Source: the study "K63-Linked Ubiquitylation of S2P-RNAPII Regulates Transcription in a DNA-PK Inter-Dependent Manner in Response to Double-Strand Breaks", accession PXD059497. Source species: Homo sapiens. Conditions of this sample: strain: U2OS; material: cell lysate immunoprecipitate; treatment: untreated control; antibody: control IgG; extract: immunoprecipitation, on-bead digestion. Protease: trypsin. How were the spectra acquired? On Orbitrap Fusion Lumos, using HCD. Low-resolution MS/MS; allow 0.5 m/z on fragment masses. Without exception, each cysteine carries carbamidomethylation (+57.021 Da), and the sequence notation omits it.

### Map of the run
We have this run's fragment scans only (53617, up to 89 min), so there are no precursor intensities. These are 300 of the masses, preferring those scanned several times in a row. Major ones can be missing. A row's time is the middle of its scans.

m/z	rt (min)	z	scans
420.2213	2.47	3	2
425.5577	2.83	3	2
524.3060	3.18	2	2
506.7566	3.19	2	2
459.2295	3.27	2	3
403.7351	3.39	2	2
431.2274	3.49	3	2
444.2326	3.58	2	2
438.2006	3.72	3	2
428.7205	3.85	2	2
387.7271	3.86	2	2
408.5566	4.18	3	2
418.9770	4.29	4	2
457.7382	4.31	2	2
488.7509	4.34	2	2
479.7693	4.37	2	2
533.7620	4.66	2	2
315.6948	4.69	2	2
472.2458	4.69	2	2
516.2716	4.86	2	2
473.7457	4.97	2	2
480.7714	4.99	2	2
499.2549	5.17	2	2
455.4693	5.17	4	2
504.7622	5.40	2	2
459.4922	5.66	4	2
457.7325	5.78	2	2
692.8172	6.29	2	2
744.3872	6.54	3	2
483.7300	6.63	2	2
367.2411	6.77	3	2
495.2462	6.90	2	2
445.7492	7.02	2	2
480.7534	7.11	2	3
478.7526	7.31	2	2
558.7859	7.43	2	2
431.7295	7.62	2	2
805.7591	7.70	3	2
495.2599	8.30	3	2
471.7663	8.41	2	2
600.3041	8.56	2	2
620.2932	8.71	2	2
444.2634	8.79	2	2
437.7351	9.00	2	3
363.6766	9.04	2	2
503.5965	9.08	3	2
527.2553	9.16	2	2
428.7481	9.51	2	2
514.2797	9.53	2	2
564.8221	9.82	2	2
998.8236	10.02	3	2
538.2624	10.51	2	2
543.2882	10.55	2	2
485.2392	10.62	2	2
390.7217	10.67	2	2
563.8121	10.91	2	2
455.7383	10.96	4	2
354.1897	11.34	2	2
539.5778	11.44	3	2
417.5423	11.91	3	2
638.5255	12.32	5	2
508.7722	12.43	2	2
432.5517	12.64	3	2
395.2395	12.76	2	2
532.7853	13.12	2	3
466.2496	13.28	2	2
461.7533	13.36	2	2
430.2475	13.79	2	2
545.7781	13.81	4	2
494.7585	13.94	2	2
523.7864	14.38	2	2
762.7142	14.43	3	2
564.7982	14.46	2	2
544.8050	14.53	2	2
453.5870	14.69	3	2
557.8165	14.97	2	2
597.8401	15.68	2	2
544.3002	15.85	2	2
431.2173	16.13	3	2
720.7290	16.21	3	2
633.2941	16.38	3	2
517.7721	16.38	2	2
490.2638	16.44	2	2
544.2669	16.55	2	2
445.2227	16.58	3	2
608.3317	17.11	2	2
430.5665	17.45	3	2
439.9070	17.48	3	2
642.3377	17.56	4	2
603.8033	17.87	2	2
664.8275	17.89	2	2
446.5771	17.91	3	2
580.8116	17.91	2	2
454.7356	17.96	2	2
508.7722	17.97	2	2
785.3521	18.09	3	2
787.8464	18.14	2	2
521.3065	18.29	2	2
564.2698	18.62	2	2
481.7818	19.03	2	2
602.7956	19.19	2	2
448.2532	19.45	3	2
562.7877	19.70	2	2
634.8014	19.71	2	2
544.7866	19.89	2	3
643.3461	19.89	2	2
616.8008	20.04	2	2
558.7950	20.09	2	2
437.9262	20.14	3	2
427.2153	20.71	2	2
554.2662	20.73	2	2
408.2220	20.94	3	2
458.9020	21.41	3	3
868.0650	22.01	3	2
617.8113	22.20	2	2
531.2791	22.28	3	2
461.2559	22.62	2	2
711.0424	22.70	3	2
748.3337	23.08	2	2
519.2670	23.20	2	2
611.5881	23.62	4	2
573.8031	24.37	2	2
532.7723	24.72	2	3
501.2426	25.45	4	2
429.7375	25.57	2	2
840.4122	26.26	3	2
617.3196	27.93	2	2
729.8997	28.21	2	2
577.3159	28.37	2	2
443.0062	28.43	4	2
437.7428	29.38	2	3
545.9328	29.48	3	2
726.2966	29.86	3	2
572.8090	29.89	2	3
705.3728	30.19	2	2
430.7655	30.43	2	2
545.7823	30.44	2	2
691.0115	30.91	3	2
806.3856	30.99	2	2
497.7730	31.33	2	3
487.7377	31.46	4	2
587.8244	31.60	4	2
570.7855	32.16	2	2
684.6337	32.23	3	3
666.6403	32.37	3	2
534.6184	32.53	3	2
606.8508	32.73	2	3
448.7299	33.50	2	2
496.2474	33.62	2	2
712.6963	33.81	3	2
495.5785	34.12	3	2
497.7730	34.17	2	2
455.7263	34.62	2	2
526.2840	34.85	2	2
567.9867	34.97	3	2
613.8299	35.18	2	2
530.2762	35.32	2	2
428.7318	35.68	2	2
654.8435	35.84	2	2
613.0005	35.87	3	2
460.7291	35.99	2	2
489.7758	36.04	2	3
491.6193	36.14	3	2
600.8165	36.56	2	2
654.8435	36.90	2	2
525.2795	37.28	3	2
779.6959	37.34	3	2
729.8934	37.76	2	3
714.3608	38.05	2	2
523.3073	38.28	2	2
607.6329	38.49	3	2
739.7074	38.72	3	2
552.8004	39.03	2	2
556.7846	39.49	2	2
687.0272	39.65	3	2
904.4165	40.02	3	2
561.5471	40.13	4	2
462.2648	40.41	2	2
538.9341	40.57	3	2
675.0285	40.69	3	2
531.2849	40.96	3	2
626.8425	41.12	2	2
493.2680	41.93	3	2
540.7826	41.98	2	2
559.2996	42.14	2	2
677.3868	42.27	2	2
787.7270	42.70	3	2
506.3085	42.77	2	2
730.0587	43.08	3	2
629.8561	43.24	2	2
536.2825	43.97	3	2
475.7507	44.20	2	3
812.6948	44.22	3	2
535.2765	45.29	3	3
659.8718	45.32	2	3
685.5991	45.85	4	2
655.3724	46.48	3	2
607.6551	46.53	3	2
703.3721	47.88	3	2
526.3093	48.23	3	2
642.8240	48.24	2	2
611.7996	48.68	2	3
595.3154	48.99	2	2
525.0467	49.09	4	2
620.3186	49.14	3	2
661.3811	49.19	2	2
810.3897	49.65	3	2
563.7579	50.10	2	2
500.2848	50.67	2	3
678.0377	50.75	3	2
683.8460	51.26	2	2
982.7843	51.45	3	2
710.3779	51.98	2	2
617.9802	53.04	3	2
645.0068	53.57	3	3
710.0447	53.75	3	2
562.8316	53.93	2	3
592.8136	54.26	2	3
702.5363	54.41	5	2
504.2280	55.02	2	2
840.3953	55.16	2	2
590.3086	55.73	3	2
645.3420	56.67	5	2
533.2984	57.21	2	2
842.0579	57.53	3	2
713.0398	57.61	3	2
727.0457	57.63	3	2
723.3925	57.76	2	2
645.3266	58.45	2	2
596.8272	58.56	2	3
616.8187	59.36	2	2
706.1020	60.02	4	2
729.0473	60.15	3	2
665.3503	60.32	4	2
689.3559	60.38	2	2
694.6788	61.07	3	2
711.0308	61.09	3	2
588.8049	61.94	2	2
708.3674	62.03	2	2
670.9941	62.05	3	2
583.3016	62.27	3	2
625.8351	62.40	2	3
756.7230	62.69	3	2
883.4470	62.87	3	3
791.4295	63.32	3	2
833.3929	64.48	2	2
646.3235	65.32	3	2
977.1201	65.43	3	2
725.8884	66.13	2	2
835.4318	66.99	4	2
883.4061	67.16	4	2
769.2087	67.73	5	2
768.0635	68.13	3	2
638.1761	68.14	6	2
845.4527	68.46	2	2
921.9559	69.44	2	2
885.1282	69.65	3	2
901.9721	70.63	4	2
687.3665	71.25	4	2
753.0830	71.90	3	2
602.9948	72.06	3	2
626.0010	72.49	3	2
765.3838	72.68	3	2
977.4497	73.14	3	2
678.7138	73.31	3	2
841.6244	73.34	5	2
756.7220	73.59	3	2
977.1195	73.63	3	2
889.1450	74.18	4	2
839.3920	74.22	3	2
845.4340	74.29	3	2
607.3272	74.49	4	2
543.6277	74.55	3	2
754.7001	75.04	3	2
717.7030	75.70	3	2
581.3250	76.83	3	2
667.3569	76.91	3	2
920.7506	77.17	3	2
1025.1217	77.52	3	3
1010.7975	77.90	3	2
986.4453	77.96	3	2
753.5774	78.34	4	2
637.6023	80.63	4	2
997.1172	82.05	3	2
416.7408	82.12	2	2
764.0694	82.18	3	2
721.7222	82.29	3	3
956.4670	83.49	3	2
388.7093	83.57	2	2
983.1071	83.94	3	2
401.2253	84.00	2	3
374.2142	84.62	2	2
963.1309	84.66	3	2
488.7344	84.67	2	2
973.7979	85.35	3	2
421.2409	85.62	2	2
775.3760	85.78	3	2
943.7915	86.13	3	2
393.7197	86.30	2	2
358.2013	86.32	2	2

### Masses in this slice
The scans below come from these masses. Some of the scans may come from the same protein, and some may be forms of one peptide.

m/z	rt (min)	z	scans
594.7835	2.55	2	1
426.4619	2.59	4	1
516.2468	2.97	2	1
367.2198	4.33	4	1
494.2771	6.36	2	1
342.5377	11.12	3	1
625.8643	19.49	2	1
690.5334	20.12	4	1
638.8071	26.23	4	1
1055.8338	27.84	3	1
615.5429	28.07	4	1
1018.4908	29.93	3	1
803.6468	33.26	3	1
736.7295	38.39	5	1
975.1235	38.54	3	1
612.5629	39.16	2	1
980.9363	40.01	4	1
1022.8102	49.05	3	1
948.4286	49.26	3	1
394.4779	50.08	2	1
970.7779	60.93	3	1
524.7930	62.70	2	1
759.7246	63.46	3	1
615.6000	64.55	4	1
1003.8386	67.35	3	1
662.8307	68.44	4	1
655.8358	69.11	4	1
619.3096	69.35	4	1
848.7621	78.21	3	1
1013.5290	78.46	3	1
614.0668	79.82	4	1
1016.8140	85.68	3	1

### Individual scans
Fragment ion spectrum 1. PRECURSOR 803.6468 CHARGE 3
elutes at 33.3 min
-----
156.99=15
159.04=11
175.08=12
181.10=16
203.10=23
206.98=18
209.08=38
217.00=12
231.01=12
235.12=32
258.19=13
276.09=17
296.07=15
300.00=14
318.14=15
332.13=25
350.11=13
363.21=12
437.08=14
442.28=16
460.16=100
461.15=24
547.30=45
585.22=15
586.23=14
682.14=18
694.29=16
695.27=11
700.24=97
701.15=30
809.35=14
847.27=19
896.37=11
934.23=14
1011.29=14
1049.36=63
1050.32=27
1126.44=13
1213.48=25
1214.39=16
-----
Fragment annotation: [(181.10, "a2"), (209.08, "b2"), (258.19, "y2-H2O"), (276.09, "y2"), (296.07, "b3"), (363.21, "y3"), (460.16, "y4"), (461.15, "y4 M+1"), (547.30, "y5"), (585.22, "b6"), (682.14, "b7-H2O"), (694.29, "y6"), (700.24, "b7"), (701.15, "b7 M+1"), (809.35, "y7"), (847.27, "b8"), (896.37, "y8"), (934.23, "b9"), (1011.29, "y9"), (1049.36, "b10"), (1050.32, "b10 M+1"), (1126.44, "y10"), (1213.48, "y11"), (1214.39, "y11 M+1")]
Best candidate: HASSSDDFSDFSDDSDFSPSEK, probability 0.99

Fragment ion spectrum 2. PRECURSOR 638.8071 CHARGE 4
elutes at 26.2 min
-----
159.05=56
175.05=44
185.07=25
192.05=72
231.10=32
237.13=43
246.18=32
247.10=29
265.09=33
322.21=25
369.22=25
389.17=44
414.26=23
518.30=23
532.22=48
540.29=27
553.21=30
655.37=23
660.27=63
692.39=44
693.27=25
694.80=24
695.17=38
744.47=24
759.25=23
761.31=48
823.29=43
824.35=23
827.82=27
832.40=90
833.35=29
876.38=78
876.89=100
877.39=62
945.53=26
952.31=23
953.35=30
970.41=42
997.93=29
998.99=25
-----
Fragment annotation: [(175.05, "y1"), (237.13, "a2"), (265.09, "b2"), (389.17, "y3"), (518.30, "y4"), (695.17, "y12++"), (744.47, "y6"), (759.25, "y13++"), (827.82, "y14++"), (876.89, "y15++"), (952.31, "b16-NH3++ or b16-H2O++"), (997.93, "y17++")]
Best candidate: YTEYNEPHESRTNADIIETLR isolated at M+1, probability 0.99

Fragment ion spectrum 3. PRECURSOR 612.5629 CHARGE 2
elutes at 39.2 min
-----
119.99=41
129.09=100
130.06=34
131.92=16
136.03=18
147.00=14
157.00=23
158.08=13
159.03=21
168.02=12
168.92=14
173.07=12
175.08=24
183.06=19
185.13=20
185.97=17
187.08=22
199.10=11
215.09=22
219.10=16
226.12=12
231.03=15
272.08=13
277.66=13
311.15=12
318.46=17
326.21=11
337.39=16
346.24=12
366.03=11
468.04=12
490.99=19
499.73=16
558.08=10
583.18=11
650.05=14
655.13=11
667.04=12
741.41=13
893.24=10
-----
Fragment annotation: nothing assigned
Best candidate: unidentified

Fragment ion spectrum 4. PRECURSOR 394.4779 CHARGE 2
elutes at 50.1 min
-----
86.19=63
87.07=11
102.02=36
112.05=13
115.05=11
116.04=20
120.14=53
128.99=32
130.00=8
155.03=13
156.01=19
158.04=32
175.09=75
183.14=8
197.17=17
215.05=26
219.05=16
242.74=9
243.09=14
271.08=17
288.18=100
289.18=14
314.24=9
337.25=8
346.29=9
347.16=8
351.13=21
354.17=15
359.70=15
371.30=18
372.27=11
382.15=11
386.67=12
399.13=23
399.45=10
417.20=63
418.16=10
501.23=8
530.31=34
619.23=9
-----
Fragment annotation: nothing assigned
Best candidate: unknown

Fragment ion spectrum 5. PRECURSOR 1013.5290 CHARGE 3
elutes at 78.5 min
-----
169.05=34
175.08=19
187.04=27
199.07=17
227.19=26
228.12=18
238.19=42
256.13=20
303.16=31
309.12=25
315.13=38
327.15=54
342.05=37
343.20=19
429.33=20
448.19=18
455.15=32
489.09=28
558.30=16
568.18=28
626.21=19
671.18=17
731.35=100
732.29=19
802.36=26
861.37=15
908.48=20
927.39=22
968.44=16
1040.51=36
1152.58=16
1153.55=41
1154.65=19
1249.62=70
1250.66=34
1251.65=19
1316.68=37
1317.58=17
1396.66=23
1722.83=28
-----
Fragment annotation: [(169.05, "b2-H2O"), (187.04, "b2"), (315.13, "b3"), (448.19, "y4"), (455.15, "y8++"), (558.30, "a6"), (568.18, "b6-H2O"), (908.48, "y8"), (1040.51, "b10"), (1152.58, "y10"), (1153.55, "b11"), (1154.65, "b11 M+1"), (1249.62, "y11"), (1250.66, "y11 M+1"), (1316.68, "b12"), (1317.58, "b12 M+1"), (1396.66, "y12"), (1722.83, "y16")]
Best candidate: DAQLSAPTKQLYPASAFPEDFSILTTVK, probability 0.90

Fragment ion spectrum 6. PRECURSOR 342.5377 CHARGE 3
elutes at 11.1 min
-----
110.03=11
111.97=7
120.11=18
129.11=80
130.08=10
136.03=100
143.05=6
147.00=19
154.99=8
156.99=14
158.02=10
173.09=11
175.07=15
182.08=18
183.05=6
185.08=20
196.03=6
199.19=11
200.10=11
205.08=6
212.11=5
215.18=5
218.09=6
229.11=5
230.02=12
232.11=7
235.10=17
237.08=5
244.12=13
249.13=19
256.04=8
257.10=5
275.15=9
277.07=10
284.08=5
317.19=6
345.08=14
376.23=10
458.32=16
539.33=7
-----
Fragment annotation: [(129.11, "y1-H2O"), (147.00, "y1"), (244.12, "y2"), (539.33, "b6-H2O")]
Best candidate: GSILDAKPPK, probability 0.90

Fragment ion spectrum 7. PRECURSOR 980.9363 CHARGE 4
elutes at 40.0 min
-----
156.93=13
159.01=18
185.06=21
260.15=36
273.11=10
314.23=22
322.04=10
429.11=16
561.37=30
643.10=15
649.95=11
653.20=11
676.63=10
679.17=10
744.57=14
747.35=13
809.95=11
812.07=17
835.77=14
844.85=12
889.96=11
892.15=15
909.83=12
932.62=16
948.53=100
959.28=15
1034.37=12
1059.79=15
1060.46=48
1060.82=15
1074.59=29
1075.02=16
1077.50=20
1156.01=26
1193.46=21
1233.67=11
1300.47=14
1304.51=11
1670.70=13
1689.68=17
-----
Fragment annotation: [(159.01, "imm. W"), (185.06, "b2"), (260.15, "y2"), (314.23, "b3"), (561.37, "y5"), (744.57, "b7"), (747.35, "y7"), (844.85, "b15++"), (948.53, "y10"), (1060.46, "y11-NH3"), (1077.50, "y11"), (1193.46, "y23-H2O++"), (1233.67, "b22-H2O++"), (1300.47, "b23++"), (1304.51, "y13-NH3"), (1670.70, "b15-H2O")]
Best candidate: LAESSKQDRENEEGDTGNWYSSDEDEGGSSVTSILK isolated at M+1, probability 0.65; else LAESSKQDRENEEGDTGN[Deamidated]WYSSDEDEGGSSVTSILK, probability 0.15; else LAESSKQDREN[Deamidated]EEGDTGNWYSSDEDEGGSSVTSILK, probability 0.05

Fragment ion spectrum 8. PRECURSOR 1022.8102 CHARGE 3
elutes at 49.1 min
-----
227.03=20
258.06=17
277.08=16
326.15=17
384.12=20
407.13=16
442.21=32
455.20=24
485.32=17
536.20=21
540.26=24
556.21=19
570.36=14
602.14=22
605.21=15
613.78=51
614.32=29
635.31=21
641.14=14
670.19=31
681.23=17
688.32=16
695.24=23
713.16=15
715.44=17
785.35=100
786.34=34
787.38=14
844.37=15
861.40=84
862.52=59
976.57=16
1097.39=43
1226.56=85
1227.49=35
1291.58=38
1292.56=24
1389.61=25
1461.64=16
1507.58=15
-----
Fragment annotation: [(384.12, "b3"), (407.13, "y3"), (442.21, "b8++"), (485.32, "b4 or b9++"), (536.20, "y4"), (556.21, "b5"), (613.78, "b11++"), (635.31, "y5"), (670.19, "b6"), (695.24, "b12++"), (785.35, "b7"), (786.34, "b7 M+1"), (844.37, "y7-NH3"), (861.40, "y7"), (862.52, "y7 M+1"), (976.57, "y8 or y17-H2O++"), (1097.39, "b10"), (1226.56, "b11"), (1227.49, "b11 M+1"), (1291.58, "y11"), (1292.56, "y11 M+1"), (1389.61, "b12"), (1507.58, "y13")]
Best candidate: RNLTANDPSQEYVASEGEEDPEVEFLK, probability 0.99

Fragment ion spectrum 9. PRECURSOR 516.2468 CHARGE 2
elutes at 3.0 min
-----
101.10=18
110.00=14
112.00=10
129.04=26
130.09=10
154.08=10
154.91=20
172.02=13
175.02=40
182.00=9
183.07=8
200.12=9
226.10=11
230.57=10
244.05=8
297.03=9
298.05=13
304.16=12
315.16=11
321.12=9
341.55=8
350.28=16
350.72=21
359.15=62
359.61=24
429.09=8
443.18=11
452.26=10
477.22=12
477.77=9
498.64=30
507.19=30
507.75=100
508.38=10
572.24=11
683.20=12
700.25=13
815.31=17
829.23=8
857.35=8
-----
Fragment annotation: [(101.10, "a1"), (172.02, "a2"), (175.02, "y1"), (182.00, "b2-H2O"), (200.12, "b2"), (297.03, "b3-H2O"), (298.05, "b3-NH3"), (315.16, "b3"), (359.15, "y5++"), (429.09, "b7++"), (443.18, "b4"), (452.26, "y7++"), (507.19, "prec-H2O++"), (572.24, "b5"), (683.20, "b6-H2O"), (700.25, "y5-NH3"), (815.31, "y6-NH3"), (857.35, "b7")]
Best candidate: QADQEERR, probability 0.65; else ADQQEERR, probability 0.10; else none of these, probability 0.25

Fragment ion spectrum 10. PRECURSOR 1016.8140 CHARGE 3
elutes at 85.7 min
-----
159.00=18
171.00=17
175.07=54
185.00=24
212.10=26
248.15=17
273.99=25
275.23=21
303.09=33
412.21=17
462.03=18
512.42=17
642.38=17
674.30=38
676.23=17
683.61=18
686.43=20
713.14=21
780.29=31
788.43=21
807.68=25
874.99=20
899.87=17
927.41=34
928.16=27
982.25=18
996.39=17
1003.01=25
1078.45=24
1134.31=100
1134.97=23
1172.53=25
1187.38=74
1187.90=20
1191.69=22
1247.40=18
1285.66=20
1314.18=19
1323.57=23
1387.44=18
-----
Fragment annotation: [(159.00, "imm. W"), (175.07, "y1"), (273.99, "y2"), (674.30, "b5"), (780.29, "y6"), (788.43, "b13++"), (982.25, "y8"), (1134.31, "b19++"), (1187.38, "y20++"), (1387.44, "b23++")]
Best candidate: SREWDMEALRSTLQTMESDIYTEVR isolated at M+2, probability 0.90

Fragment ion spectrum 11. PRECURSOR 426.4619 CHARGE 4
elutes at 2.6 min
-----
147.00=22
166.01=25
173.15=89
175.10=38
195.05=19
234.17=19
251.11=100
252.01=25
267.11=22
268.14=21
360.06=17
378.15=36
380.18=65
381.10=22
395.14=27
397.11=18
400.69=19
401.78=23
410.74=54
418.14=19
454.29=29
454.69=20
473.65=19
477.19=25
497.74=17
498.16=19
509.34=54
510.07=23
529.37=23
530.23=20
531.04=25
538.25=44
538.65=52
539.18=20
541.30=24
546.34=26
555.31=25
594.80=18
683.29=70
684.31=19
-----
Fragment annotation: [(147.00, "y1"), (251.11, "b2"), (380.18, "b3"), (381.10, "b3 M+1"), (410.74, "y6++"), (454.29, "y7++"), (498.16, "y8++"), (509.34, "b4"), (541.30, "y9++"), (546.34, "y4"), (683.29, "y5"), (684.31, "y5 M+1")]
Best candidate: LHEELSSSHHNREK, probability 0.99

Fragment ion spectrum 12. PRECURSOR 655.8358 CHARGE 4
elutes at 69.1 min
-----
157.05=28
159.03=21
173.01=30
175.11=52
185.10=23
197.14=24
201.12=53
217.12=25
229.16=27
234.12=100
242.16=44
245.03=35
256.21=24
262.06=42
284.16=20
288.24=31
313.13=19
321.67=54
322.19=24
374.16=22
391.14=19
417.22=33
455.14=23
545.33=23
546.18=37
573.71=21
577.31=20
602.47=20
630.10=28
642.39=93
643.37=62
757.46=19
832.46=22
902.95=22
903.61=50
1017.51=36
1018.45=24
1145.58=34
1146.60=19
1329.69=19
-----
Fragment annotation: [(157.05, "y1-H2O"), (175.11, "y1"), (234.12, "a2"), (262.06, "b2"), (288.24, "y2"), (321.67, "y5++"), (374.16, "b3-NH3"), (391.14, "b3"), (417.22, "y3"), (545.33, "y4"), (630.10, "y10++"), (642.39, "y5"), (757.46, "y6"), (902.95, "y15++"), (1017.51, "y8"), (1018.45, "y8 M+1"), (1145.58, "y9"), (1146.60, "y9 M+1"), (1329.69, "y11")]
Best candidate: NFEALQIDDIMAIKMEDPKEIR isolated at M+1, probability 0.99

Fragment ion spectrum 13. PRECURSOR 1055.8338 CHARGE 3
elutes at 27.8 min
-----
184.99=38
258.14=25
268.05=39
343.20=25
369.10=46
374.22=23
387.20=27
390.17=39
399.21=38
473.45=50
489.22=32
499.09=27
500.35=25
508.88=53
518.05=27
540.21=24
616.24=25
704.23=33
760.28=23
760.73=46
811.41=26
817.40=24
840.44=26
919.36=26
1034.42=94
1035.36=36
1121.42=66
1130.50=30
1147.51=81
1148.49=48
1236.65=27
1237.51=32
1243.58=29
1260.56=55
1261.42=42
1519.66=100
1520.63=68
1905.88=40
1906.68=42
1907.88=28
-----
Fragment annotation: [(390.17, "y3"), (489.22, "y4"), (518.05, "b11++ or y9++"), (704.23, "b7"), (760.28, "y14++"), (919.36, "y8"), (1034.42, "y9 or b11"), (1121.42, "y10"), (1130.50, "b12-NH3"), (1147.51, "b12"), (1148.49, "b12 M+1"), (1236.65, "y11"), (1237.51, "b25-H2O++ or b25-NH3++"), (1243.58, "b13-NH3"), (1260.56, "b13"), (1261.42, "b13 M+1"), (1519.66, "y14"), (1520.63, "y14 M+1"), (1905.88, "y18"), (1906.68, "y18 M+1")]
Best candidate: NKDSGSDTASAIIPSTTPSVDSDDESVVKDK, probability 0.90

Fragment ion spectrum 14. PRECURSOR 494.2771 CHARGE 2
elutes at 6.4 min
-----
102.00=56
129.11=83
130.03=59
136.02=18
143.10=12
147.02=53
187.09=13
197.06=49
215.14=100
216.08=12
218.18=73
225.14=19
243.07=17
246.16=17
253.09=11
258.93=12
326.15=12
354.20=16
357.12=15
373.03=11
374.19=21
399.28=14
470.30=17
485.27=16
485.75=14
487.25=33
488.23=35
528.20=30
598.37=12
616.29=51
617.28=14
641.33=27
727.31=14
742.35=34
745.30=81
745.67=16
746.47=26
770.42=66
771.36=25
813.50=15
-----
Fragment annotation: [(102.00, "a1"), (129.11, "y1-H2O"), (147.02, "y1"), (215.14, "a2"), (218.18, "y2"), (225.14, "b2-H2O"), (243.07, "b2"), (354.20, "b3-H2O"), (357.12, "y3-NH3"), (374.19, "y3"), (470.30, "y4-NH3"), (485.27, "prec-H2O++"), (487.25, "y4"), (616.29, "y5"), (617.28, "y5 M+1"), (727.31, "y6-H2O"), (745.30, "y6"), (770.42, "b6"), (771.36, "b6 M+1")]
Best candidate: ELEEIRAK, probability 0.99

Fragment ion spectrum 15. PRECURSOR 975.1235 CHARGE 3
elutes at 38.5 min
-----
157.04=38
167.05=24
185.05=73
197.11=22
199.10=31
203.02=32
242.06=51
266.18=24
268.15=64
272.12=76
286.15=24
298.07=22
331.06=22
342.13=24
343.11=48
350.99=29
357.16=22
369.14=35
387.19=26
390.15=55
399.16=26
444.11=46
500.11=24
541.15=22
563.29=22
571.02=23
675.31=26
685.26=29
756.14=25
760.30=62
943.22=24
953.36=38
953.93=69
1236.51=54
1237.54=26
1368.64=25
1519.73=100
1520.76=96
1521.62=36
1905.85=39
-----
Against scan 13, the neutral mass is about 242.13 Da lighter. The peaks in common include that scan's y3, y11, y14, y14++ and y18.
Fragment annotation: [(185.05, "b2-H2O"), (203.02, "b2"), (242.06, "b3-H2O"), (390.15, "y3"), (444.11, "b5-H2O"), (541.15, "y15+++"), (563.29, "b6"), (675.31, "y6"), (760.30, "y14++"), (953.93, "y18++"), (1236.51, "y11"), (1237.54, "y11 M+1"), (1519.73, "y14"), (1520.76, "y14 M+1"), (1905.85, "y18")]
Best candidate: DSGSDTASAIIPSTTPSVDSDDESVVKDK, probability 0.90

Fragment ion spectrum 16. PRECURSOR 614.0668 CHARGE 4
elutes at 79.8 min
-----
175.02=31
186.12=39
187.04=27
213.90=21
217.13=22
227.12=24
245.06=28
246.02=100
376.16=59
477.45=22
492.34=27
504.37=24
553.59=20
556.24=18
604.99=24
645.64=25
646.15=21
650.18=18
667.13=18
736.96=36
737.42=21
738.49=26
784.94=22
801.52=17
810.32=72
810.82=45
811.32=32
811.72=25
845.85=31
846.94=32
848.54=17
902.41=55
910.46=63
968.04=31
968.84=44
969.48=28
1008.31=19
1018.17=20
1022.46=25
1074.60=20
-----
Fragment annotation: [(175.02, "y1 or b2"), (376.16, "y4"), (504.37, "y5"), (650.18, "y12++"), (736.96, "y14++"), (801.52, "y15-H2O++"), (810.32, "y15++"), (845.85, "y16++"), (910.46, "y17++"), (968.04, "y18++")]
Best candidate: SSMNVDEAFSSLARDILLKSGGR, probability 0.90

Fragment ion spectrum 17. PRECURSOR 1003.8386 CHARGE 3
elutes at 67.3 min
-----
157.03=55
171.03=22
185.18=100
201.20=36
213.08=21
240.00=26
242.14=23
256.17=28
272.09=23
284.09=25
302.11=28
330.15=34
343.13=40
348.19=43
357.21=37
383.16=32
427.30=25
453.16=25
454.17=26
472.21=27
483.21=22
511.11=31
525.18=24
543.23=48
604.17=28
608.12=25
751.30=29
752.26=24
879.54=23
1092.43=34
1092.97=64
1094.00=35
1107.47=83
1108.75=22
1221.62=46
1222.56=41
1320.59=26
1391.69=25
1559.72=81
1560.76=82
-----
Fragment annotation: [(157.03, "a2"), (185.18, "b2"), (256.17, "b3"), (272.09, "b6++"), (357.21, "a4"), (525.18, "b6-H2O"), (543.23, "b6"), (604.17, "y5"), (751.30, "y6"), (879.54, "y7"), (1092.97, "y19++"), (1107.47, "y9"), (1221.62, "y10"), (1222.56, "y10 M+1"), (1320.59, "y11"), (1391.69, "y12"), (1559.72, "y14"), (1560.76, "y14 M+1")]
Best candidate: ALAETGIAVPSYYNPAAVNPMKFAEQEK, probability 0.90

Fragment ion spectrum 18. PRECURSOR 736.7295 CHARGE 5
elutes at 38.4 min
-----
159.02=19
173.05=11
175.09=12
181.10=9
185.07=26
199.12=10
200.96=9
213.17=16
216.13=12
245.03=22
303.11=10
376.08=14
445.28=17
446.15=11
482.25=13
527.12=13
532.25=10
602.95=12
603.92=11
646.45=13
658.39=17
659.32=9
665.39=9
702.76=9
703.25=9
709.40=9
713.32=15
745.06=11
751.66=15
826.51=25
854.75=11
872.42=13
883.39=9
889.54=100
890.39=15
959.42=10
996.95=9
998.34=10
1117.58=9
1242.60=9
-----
Fragment annotation: [(159.02, "imm. W"), (175.09, "y1"), (185.07, "a2"), (213.17, "b2"), (303.11, "y2"), (482.25, "b4"), (527.12, "y4"), (602.95, "y11++"), (646.45, "y12++"), (658.39, "y5"), (659.32, "y5 M+1"), (751.66, "y20+++ or b7"), (872.42, "y7"), (889.54, "y16++"), (959.42, "y8"), (1117.58, "y10")]
Best candidate: VLLRPGDFQSQWDEDDNEDESSSASDVMSHKR, probability 0.90

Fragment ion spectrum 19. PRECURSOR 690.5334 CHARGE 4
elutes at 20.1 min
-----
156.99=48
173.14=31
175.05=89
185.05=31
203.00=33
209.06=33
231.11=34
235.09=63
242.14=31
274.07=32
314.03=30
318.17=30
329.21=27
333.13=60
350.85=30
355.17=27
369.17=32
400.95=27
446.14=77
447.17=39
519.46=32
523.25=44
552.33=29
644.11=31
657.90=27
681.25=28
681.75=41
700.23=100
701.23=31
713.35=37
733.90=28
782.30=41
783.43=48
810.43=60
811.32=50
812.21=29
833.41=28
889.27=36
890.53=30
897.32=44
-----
Compared with scan 1, this peptide measures about 350.19 Da heavier. The peaks in common include scan 1's b2 and b7. Moved by the same mass: that scan's y3 to 713.35 (y6 here), y4 to 810.43 (y7 here), y5 to 897.32 (y8 here).
Fragment annotation: [(175.05, "y1"), (209.06, "b2"), (314.03, "y5++"), (350.85, "b7++"), (355.17, "a4"), (369.17, "y3"), (681.75, "y12++"), (700.23, "b7"), (701.23, "b7 M+1"), (713.35, "y6"), (782.30, "y14++"), (810.43, "y7"), (897.32, "y8")]
Best candidate: HASSSDDFSDFSDDSDFSPSEKGHR, probability 0.99

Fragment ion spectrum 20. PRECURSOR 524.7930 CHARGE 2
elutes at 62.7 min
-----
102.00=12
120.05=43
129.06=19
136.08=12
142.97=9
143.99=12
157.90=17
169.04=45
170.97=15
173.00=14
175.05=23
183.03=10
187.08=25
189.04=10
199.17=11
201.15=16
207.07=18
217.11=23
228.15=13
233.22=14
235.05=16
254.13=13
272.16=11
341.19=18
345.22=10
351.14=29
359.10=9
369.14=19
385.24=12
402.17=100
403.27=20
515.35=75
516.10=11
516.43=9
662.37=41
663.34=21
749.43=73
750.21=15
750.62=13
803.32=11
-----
Fragment annotation: [(102.00, "a1"), (120.05, "imm. F"), (169.04, "b2-H2O"), (175.05, "y1"), (187.08, "b2"), (272.16, "a3"), (345.22, "y3"), (359.10, "a4"), (369.14, "b4-H2O"), (385.24, "y4-NH3"), (402.17, "y4"), (403.27, "y4 M+1"), (515.35, "y5"), (662.37, "y6"), (663.34, "y6 M+1"), (749.43, "y7")]
Best candidate: EGLSFLGGLR, probability 0.99

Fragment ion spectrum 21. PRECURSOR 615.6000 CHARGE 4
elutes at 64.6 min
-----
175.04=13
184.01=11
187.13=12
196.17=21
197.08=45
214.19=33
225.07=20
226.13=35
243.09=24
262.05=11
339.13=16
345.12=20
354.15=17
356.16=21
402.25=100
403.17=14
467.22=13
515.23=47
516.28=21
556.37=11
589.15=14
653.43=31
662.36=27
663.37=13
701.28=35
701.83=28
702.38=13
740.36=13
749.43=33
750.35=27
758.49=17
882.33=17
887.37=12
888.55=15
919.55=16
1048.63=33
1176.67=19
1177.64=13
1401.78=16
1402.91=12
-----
Against scan 20, the neutral mass is about 1410.80 Da heavier. Shared peaks include that scan's y1, y3, y4, y5, y6 and y7.
Fragment annotation: [(175.04, "y1"), (214.19, "a2"), (225.07, "b2-NH3"), (339.13, "b3-NH3"), (345.12, "y3"), (356.16, "b3"), (402.25, "y4"), (403.17, "y4 M+1"), (467.22, "b4-NH3"), (515.23, "y5"), (516.28, "y5 M+1"), (589.15, "y11++"), (662.36, "y6"), (663.37, "y6 M+1"), (701.28, "y13++"), (740.36, "y20+++"), (749.43, "y7"), (882.33, "y16++"), (919.55, "y9"), (1048.63, "y10"), (1176.67, "y11"), (1177.64, "y11 M+1"), (1401.78, "y13"), (1402.91, "y13 M+1")]
Best candidate: QLNQVNFTLPKKEGLSFLGGLR, probability 0.99

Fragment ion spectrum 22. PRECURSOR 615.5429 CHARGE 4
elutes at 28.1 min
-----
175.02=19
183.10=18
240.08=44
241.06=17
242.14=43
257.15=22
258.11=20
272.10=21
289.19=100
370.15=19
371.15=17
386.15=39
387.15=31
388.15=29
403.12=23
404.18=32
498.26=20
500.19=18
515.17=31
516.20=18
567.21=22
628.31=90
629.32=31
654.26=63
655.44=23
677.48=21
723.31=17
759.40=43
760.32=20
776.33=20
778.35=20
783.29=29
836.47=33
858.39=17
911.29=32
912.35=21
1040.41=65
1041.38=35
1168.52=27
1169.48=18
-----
Fragment annotation: [(175.02, "y1"), (240.08, "b2-NH3"), (257.15, "b2"), (272.10, "y2-NH3"), (289.19, "y2"), (386.15, "b3"), (404.18, "y3"), (498.26, "b4-NH3"), (515.17, "b4"), (567.21, "y4"), (628.31, "b5"), (629.32, "b5 M+1"), (654.26, "y5"), (655.44, "y5 M+1"), (723.31, "y11++"), (759.40, "b6"), (760.32, "b6 M+1"), (783.29, "y6"), (911.29, "y7"), (912.35, "y7 M+1"), (1040.41, "y8"), (1041.38, "y8 M+1"), (1168.52, "y9"), (1169.48, "y9 M+1")]
Best candidate: KQEELMQQYLKEQESYDNR, probability 0.99

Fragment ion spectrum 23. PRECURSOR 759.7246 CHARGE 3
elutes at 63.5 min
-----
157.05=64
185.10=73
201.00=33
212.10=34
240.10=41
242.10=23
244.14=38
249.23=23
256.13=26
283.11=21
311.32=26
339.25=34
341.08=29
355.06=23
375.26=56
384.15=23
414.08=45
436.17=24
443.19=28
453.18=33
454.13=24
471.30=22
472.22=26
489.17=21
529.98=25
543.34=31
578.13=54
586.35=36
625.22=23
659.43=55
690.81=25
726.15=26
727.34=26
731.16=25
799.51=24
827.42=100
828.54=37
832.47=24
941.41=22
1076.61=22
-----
Compared with scan 17, this peptide measures about 732.34 Da lighter. Recurring here: scan 17's b2, b3 and b6. Shifted by that mass: that scan's y9 to 375.26 (y3 here), y10 to 489.17 (y4 here), y12 to 659.43 (y6 here), y14 to 827.42 (y8 here).
Fragment annotation: [(157.05, "a2"), (185.10, "b2"), (256.13, "b3"), (375.26, "y3"), (471.30, "y9++ or y4-H2O"), (472.22, "y4-NH3"), (489.17, "y4"), (543.34, "b6"), (659.43, "y6"), (726.15, "b14++ or y13++"), (827.42, "y8"), (828.54, "y8 M+1"), (941.41, "y9")]
Best candidate: ALAETGIAVPSYYNPAAVNPMK, probability 0.90

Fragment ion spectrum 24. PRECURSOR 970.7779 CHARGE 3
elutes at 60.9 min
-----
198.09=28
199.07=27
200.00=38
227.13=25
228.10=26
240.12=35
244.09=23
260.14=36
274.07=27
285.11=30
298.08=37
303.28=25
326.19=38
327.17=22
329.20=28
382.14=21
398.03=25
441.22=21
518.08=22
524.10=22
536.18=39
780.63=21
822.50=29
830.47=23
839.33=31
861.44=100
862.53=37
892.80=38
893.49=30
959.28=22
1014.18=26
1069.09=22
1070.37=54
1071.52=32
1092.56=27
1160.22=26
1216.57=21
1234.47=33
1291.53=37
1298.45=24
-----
Relative to scan 8, this peptide measures about 156.10 Da lighter. Recurring here: that scan's y4, y7 and y11. Moved by the same mass: scan 8's b3 to 228.10 (b2 here), b11 to 1070.37 (b10 here).
Fragment annotation: [(200.00, "a2"), (228.10, "b2"), (260.14, "y2"), (329.20, "b3"), (382.14, "b4-H2O"), (536.18, "y4"), (839.33, "y15++ or b16++"), (861.44, "y7"), (862.53, "y7 M+1"), (1070.37, "b10"), (1071.52, "b10 M+1"), (1216.57, "y10-H2O or b11-NH3"), (1234.47, "y10"), (1291.53, "y11")]
Best candidate: NLTANDPSQEYVASEGEEDPEVEFLK, probability 0.90

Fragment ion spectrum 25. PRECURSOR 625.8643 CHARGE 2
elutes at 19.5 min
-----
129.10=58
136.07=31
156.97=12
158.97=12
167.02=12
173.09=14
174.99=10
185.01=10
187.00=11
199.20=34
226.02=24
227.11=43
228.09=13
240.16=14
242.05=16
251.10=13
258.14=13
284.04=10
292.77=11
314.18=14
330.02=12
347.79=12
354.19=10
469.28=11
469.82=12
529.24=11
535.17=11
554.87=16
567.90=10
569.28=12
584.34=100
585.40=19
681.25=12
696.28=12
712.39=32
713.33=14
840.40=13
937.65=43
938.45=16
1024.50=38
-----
Fragment annotation: [(174.99, "y1"), (199.20, "a2"), (227.11, "b2"), (292.77, "y5++"), (314.18, "b3"), (469.28, "y4-H2O or y8++"), (569.28, "y10++"), (584.34, "y5"), (585.40, "y5 M+1"), (712.39, "y6"), (713.33, "y6 M+1"), (840.40, "y7"), (937.65, "y8"), (938.45, "y8 M+1"), (1024.50, "y9")]
Best candidate: LLSPQQPALQR, probability 0.99

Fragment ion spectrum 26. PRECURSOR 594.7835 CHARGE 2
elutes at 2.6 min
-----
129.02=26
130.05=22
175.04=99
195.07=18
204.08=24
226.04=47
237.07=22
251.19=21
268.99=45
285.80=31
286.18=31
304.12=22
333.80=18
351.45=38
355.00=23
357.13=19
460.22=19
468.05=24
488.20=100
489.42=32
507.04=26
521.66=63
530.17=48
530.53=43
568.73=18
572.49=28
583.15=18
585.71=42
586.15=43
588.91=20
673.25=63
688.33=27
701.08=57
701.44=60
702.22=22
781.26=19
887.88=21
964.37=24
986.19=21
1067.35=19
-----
Fragment annotation: [(175.04, "y1"), (268.99, "b2-NH3"), (286.18, "b2"), (304.12, "y2"), (351.45, "b6++"), (355.00, "b3-H2O"), (488.20, "y4"), (530.17, "y9++"), (572.49, "b5"), (586.15, "prec-H2O++"), (688.33, "y6"), (701.44, "b6"), (781.26, "b7-NH3")]
Best candidate: ERSQAEPSER, probability 0.99

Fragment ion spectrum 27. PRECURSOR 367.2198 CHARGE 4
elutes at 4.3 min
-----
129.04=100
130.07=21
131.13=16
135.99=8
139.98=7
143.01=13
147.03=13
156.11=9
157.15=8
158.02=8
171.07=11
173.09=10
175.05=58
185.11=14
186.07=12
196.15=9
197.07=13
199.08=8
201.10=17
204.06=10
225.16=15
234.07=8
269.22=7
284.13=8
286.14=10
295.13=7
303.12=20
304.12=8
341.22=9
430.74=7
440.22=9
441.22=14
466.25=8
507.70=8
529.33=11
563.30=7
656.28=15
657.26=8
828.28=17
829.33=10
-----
Fragment annotation: nothing assigned
Best candidate: unidentified

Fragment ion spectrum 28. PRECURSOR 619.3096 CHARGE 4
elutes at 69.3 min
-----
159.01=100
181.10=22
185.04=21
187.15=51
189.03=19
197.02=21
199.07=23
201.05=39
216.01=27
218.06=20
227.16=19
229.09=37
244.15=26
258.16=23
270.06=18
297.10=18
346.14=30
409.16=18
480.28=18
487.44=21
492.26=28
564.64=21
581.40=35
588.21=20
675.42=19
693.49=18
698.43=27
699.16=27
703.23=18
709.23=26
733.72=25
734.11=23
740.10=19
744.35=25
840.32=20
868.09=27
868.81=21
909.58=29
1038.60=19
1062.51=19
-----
Fragment annotation: [(159.01, "a2"), (187.15, "b2"), (201.05, "y2-NH3"), (218.06, "y2"), (581.40, "y5"), (588.21, "b11++"), (693.49, "y12++"), (744.35, "y13++"), (909.58, "y8"), (1038.60, "y9")]
Best candidate: SVLDQDDVDTSMEESLKHLIAK isolated at M+1, probability 0.90

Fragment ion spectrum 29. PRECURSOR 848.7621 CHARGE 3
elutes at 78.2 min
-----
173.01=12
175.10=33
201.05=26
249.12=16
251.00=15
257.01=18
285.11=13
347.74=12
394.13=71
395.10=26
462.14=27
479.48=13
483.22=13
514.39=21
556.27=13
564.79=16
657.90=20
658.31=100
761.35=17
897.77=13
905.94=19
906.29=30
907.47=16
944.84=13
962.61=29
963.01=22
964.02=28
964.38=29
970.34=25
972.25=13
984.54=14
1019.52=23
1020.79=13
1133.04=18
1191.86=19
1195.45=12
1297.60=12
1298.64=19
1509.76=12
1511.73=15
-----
Fragment annotation: [(175.10, "y1"), (251.00, "a2 or y3++"), (394.13, "b3"), (395.10, "b3 M+1"), (483.22, "y3-H2O"), (564.79, "y8++"), (658.31, "y9++"), (906.29, "y14++"), (962.61, "y15++"), (972.25, "y7"), (1019.52, "y16++"), (1133.04, "y18++"), (1297.60, "y9-NH3"), (1509.76, "y11-NH3")]
Best candidate: YDDILINGLPDWRQPVFYYR isolated at M+1, probability 0.98

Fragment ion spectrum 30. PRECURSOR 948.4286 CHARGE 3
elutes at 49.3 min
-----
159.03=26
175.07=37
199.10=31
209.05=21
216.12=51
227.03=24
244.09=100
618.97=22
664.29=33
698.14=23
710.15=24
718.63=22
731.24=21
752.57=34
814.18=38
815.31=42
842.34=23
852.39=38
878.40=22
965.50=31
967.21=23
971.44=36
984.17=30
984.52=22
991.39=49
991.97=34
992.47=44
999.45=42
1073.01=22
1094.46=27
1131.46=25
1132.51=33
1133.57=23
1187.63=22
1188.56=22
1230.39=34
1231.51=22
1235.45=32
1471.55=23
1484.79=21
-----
Fragment annotation: [(159.03, "imm. W"), (175.07, "y1"), (216.12, "a2"), (244.09, "b2"), (698.14, "y5"), (878.40, "y15++"), (967.21, "y8-NH3"), (984.17, "y8"), (991.39, "y17++"), (1073.01, "b19++"), (1131.46, "y9"), (1230.39, "y10"), (1231.51, "y10 M+1"), (1235.45, "y21++"), (1471.55, "y13")]
Best candidate: GWEEDEDPERKGAIVFNATSEFCR isolated at M+1, probability 0.90

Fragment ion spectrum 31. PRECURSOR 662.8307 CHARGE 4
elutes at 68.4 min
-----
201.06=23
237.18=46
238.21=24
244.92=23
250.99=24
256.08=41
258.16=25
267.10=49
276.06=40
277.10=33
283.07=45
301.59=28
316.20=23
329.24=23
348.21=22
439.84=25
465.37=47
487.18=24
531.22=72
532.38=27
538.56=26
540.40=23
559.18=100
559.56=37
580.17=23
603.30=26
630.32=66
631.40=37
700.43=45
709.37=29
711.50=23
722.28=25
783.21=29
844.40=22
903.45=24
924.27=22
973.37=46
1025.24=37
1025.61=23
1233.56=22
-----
Fragment annotation: [(237.18, "a2"), (258.16, "y2-H2O"), (276.06, "y2"), (487.18, "b8++"), (531.22, "b4"), (532.38, "b4 M+1"), (559.18, "y4"), (630.32, "b5"), (700.43, "y11++"), (844.40, "b7"), (903.45, "y14++"), (924.27, "y7"), (973.37, "b8"), (1025.24, "y8")]
Best candidate: TYHEVVDEIYFKVTHVEPWEK, probability 0.90

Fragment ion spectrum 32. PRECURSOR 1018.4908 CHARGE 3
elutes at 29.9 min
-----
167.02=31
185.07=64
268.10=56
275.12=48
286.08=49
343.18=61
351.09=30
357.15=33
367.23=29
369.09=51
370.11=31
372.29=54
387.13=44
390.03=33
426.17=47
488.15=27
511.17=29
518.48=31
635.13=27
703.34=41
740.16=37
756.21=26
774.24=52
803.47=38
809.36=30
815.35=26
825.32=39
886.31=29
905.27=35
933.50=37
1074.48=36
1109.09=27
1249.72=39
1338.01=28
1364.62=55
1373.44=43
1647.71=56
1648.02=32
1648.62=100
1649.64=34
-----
Fragment annotation: [(275.12, "y2"), (390.03, "y3"), (774.24, "b9-H2O"), (803.47, "y7"), (815.35, "y15-H2O++"), (905.27, "b10"), (1074.48, "y20++"), (1249.72, "y11"), (1364.62, "y12"), (1647.71, "y15")]
Best candidate: DSGSDTASAIIPSTTPSVDSDDESVVKDKK isolated at M+2, probability 0.90

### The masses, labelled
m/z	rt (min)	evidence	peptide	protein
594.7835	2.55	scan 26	ERSQAEPSER	SART1
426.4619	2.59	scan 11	LHEELSSSHHNREK	CIR1
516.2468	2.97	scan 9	QADQEERR (uncertain)	-
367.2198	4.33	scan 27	unlabelled	-
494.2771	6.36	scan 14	ELEEIRAK	SART1
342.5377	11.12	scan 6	GSILDAKPPK	BBX
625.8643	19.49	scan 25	LLSPQQPALQR	MEF2D
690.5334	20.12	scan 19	HASSSDDFSDFSDDSDFSPSEKGHR	ZC3H4
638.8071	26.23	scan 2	YTEYNEPHESRTNADIIETLR isolated at M+1	MEF2D
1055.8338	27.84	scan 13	NKDSGSDTASAIIPSTTPSVDSDDESVVKDK	RAB11FIP1
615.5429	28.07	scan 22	KQEELMQQYLKEQESYDNR	CIR1
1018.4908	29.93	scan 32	DSGSDTASAIIPSTTPSVDSDDESVVKDKK isolated at M+2	RAB11FIP1
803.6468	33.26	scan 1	HASSSDDFSDFSDDSDFSPSEK	ZC3H4
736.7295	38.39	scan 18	VLLRPGDFQSQWDEDDNEDESSSASDVMSHKR	RAB11FIP1
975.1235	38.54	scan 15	DSGSDTASAIIPSTTPSVDSDDESVVKDK	RAB11FIP1
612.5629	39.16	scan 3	unlabelled	-
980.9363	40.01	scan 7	LAESSKQDRENEEGDTGNWYSSDEDEGGSSVTSILK isolated at M+1 (uncertain)	ZC3H4
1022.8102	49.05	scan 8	RNLTANDPSQEYVASEGEEDPEVEFLK	CIR1
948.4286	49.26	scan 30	GWEEDEDPERKGAIVFNATSEFCR isolated at M+1	SART1
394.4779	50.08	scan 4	unlabelled	-
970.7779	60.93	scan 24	NLTANDPSQEYVASEGEEDPEVEFLK	CIR1
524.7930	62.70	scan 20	EGLSFLGGLR	RAB11FIP1
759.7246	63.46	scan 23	ALAETGIAVPSYYNPAAVNPMK	RSRC2
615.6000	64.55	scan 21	QLNQVNFTLPKKEGLSFLGGLR	RAB11FIP1
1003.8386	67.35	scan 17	ALAETGIAVPSYYNPAAVNPMKFAEQEK	RSRC2
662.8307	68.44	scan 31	TYHEVVDEIYFKVTHVEPWEK	PRPF38B
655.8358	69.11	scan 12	NFEALQIDDIMAIKMEDPKEIR isolated at M+1	BBX
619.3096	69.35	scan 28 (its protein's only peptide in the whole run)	SVLDQDDVDTSMEESLKHLIAK isolated at M+1	SYNE2 (rests on one peptide)
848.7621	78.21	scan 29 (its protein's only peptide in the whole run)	YDDILINGLPDWRQPVFYYR isolated at M+1	DNAJC1 (rests on one peptide)
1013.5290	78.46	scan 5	DAQLSAPTKQLYPASAFPEDFSILTTVK	COL5A1
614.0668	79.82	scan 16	SSMNVDEAFSSLARDILLKSGGR	RAB13
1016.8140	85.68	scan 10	SREWDMEALRSTLQTMESDIYTEVR isolated at M+2	CKAP4

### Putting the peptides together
- Scans 1, 7 and 19: 3 peptides of Zinc finger CCCH domain-containing protein 4 (ZC3H4, Q9UPT8). These scans cover residues 129-153 and 787-822 of its 1303 residues.
- Scans 2 and 25: 2 peptides of Myocyte-specific enhancer factor 2D (MEF2D, Q14814). These scans cover residues 69-89 and 178-188 of its 521 residues.
- Scans 6 and 12: 2 peptides of HMG box transcription factor BBX (BBX, Q8WY36). These scans cover residues 372-393 and 519-528 of its 941 residues.
- Scans 8, 11, 22 and 24: 4 peptides of Corepressor interacting with RBPJ 1 (CIR1, Q86X95). These scans cover residues 38-56, 188-214 and 318-331 of its 450 residues.
- Scans 13, 15, 18, 20, 21 and 32: 6 peptides of Rab11 family-interacting protein 1 (RAB11FIP1, Q6WKZ4). These scans cover residues 181-212, 246-277 and 285-306 of its 1283 residues.
- Scans 14, 26 and 30: 3 peptides of U4/U6.U5 tri-snRNP-associated protein 1 (SART1, O43290). These scans cover residues 82-91, 364-371 and 538-561 of its 800 residues.
- Scans 17 and 23: 2 peptides of Arginine/serine-rich coiled-coil protein 2 (RSRC2, Q7L4I2). These scans cover residues 306-333 of its 434 residues.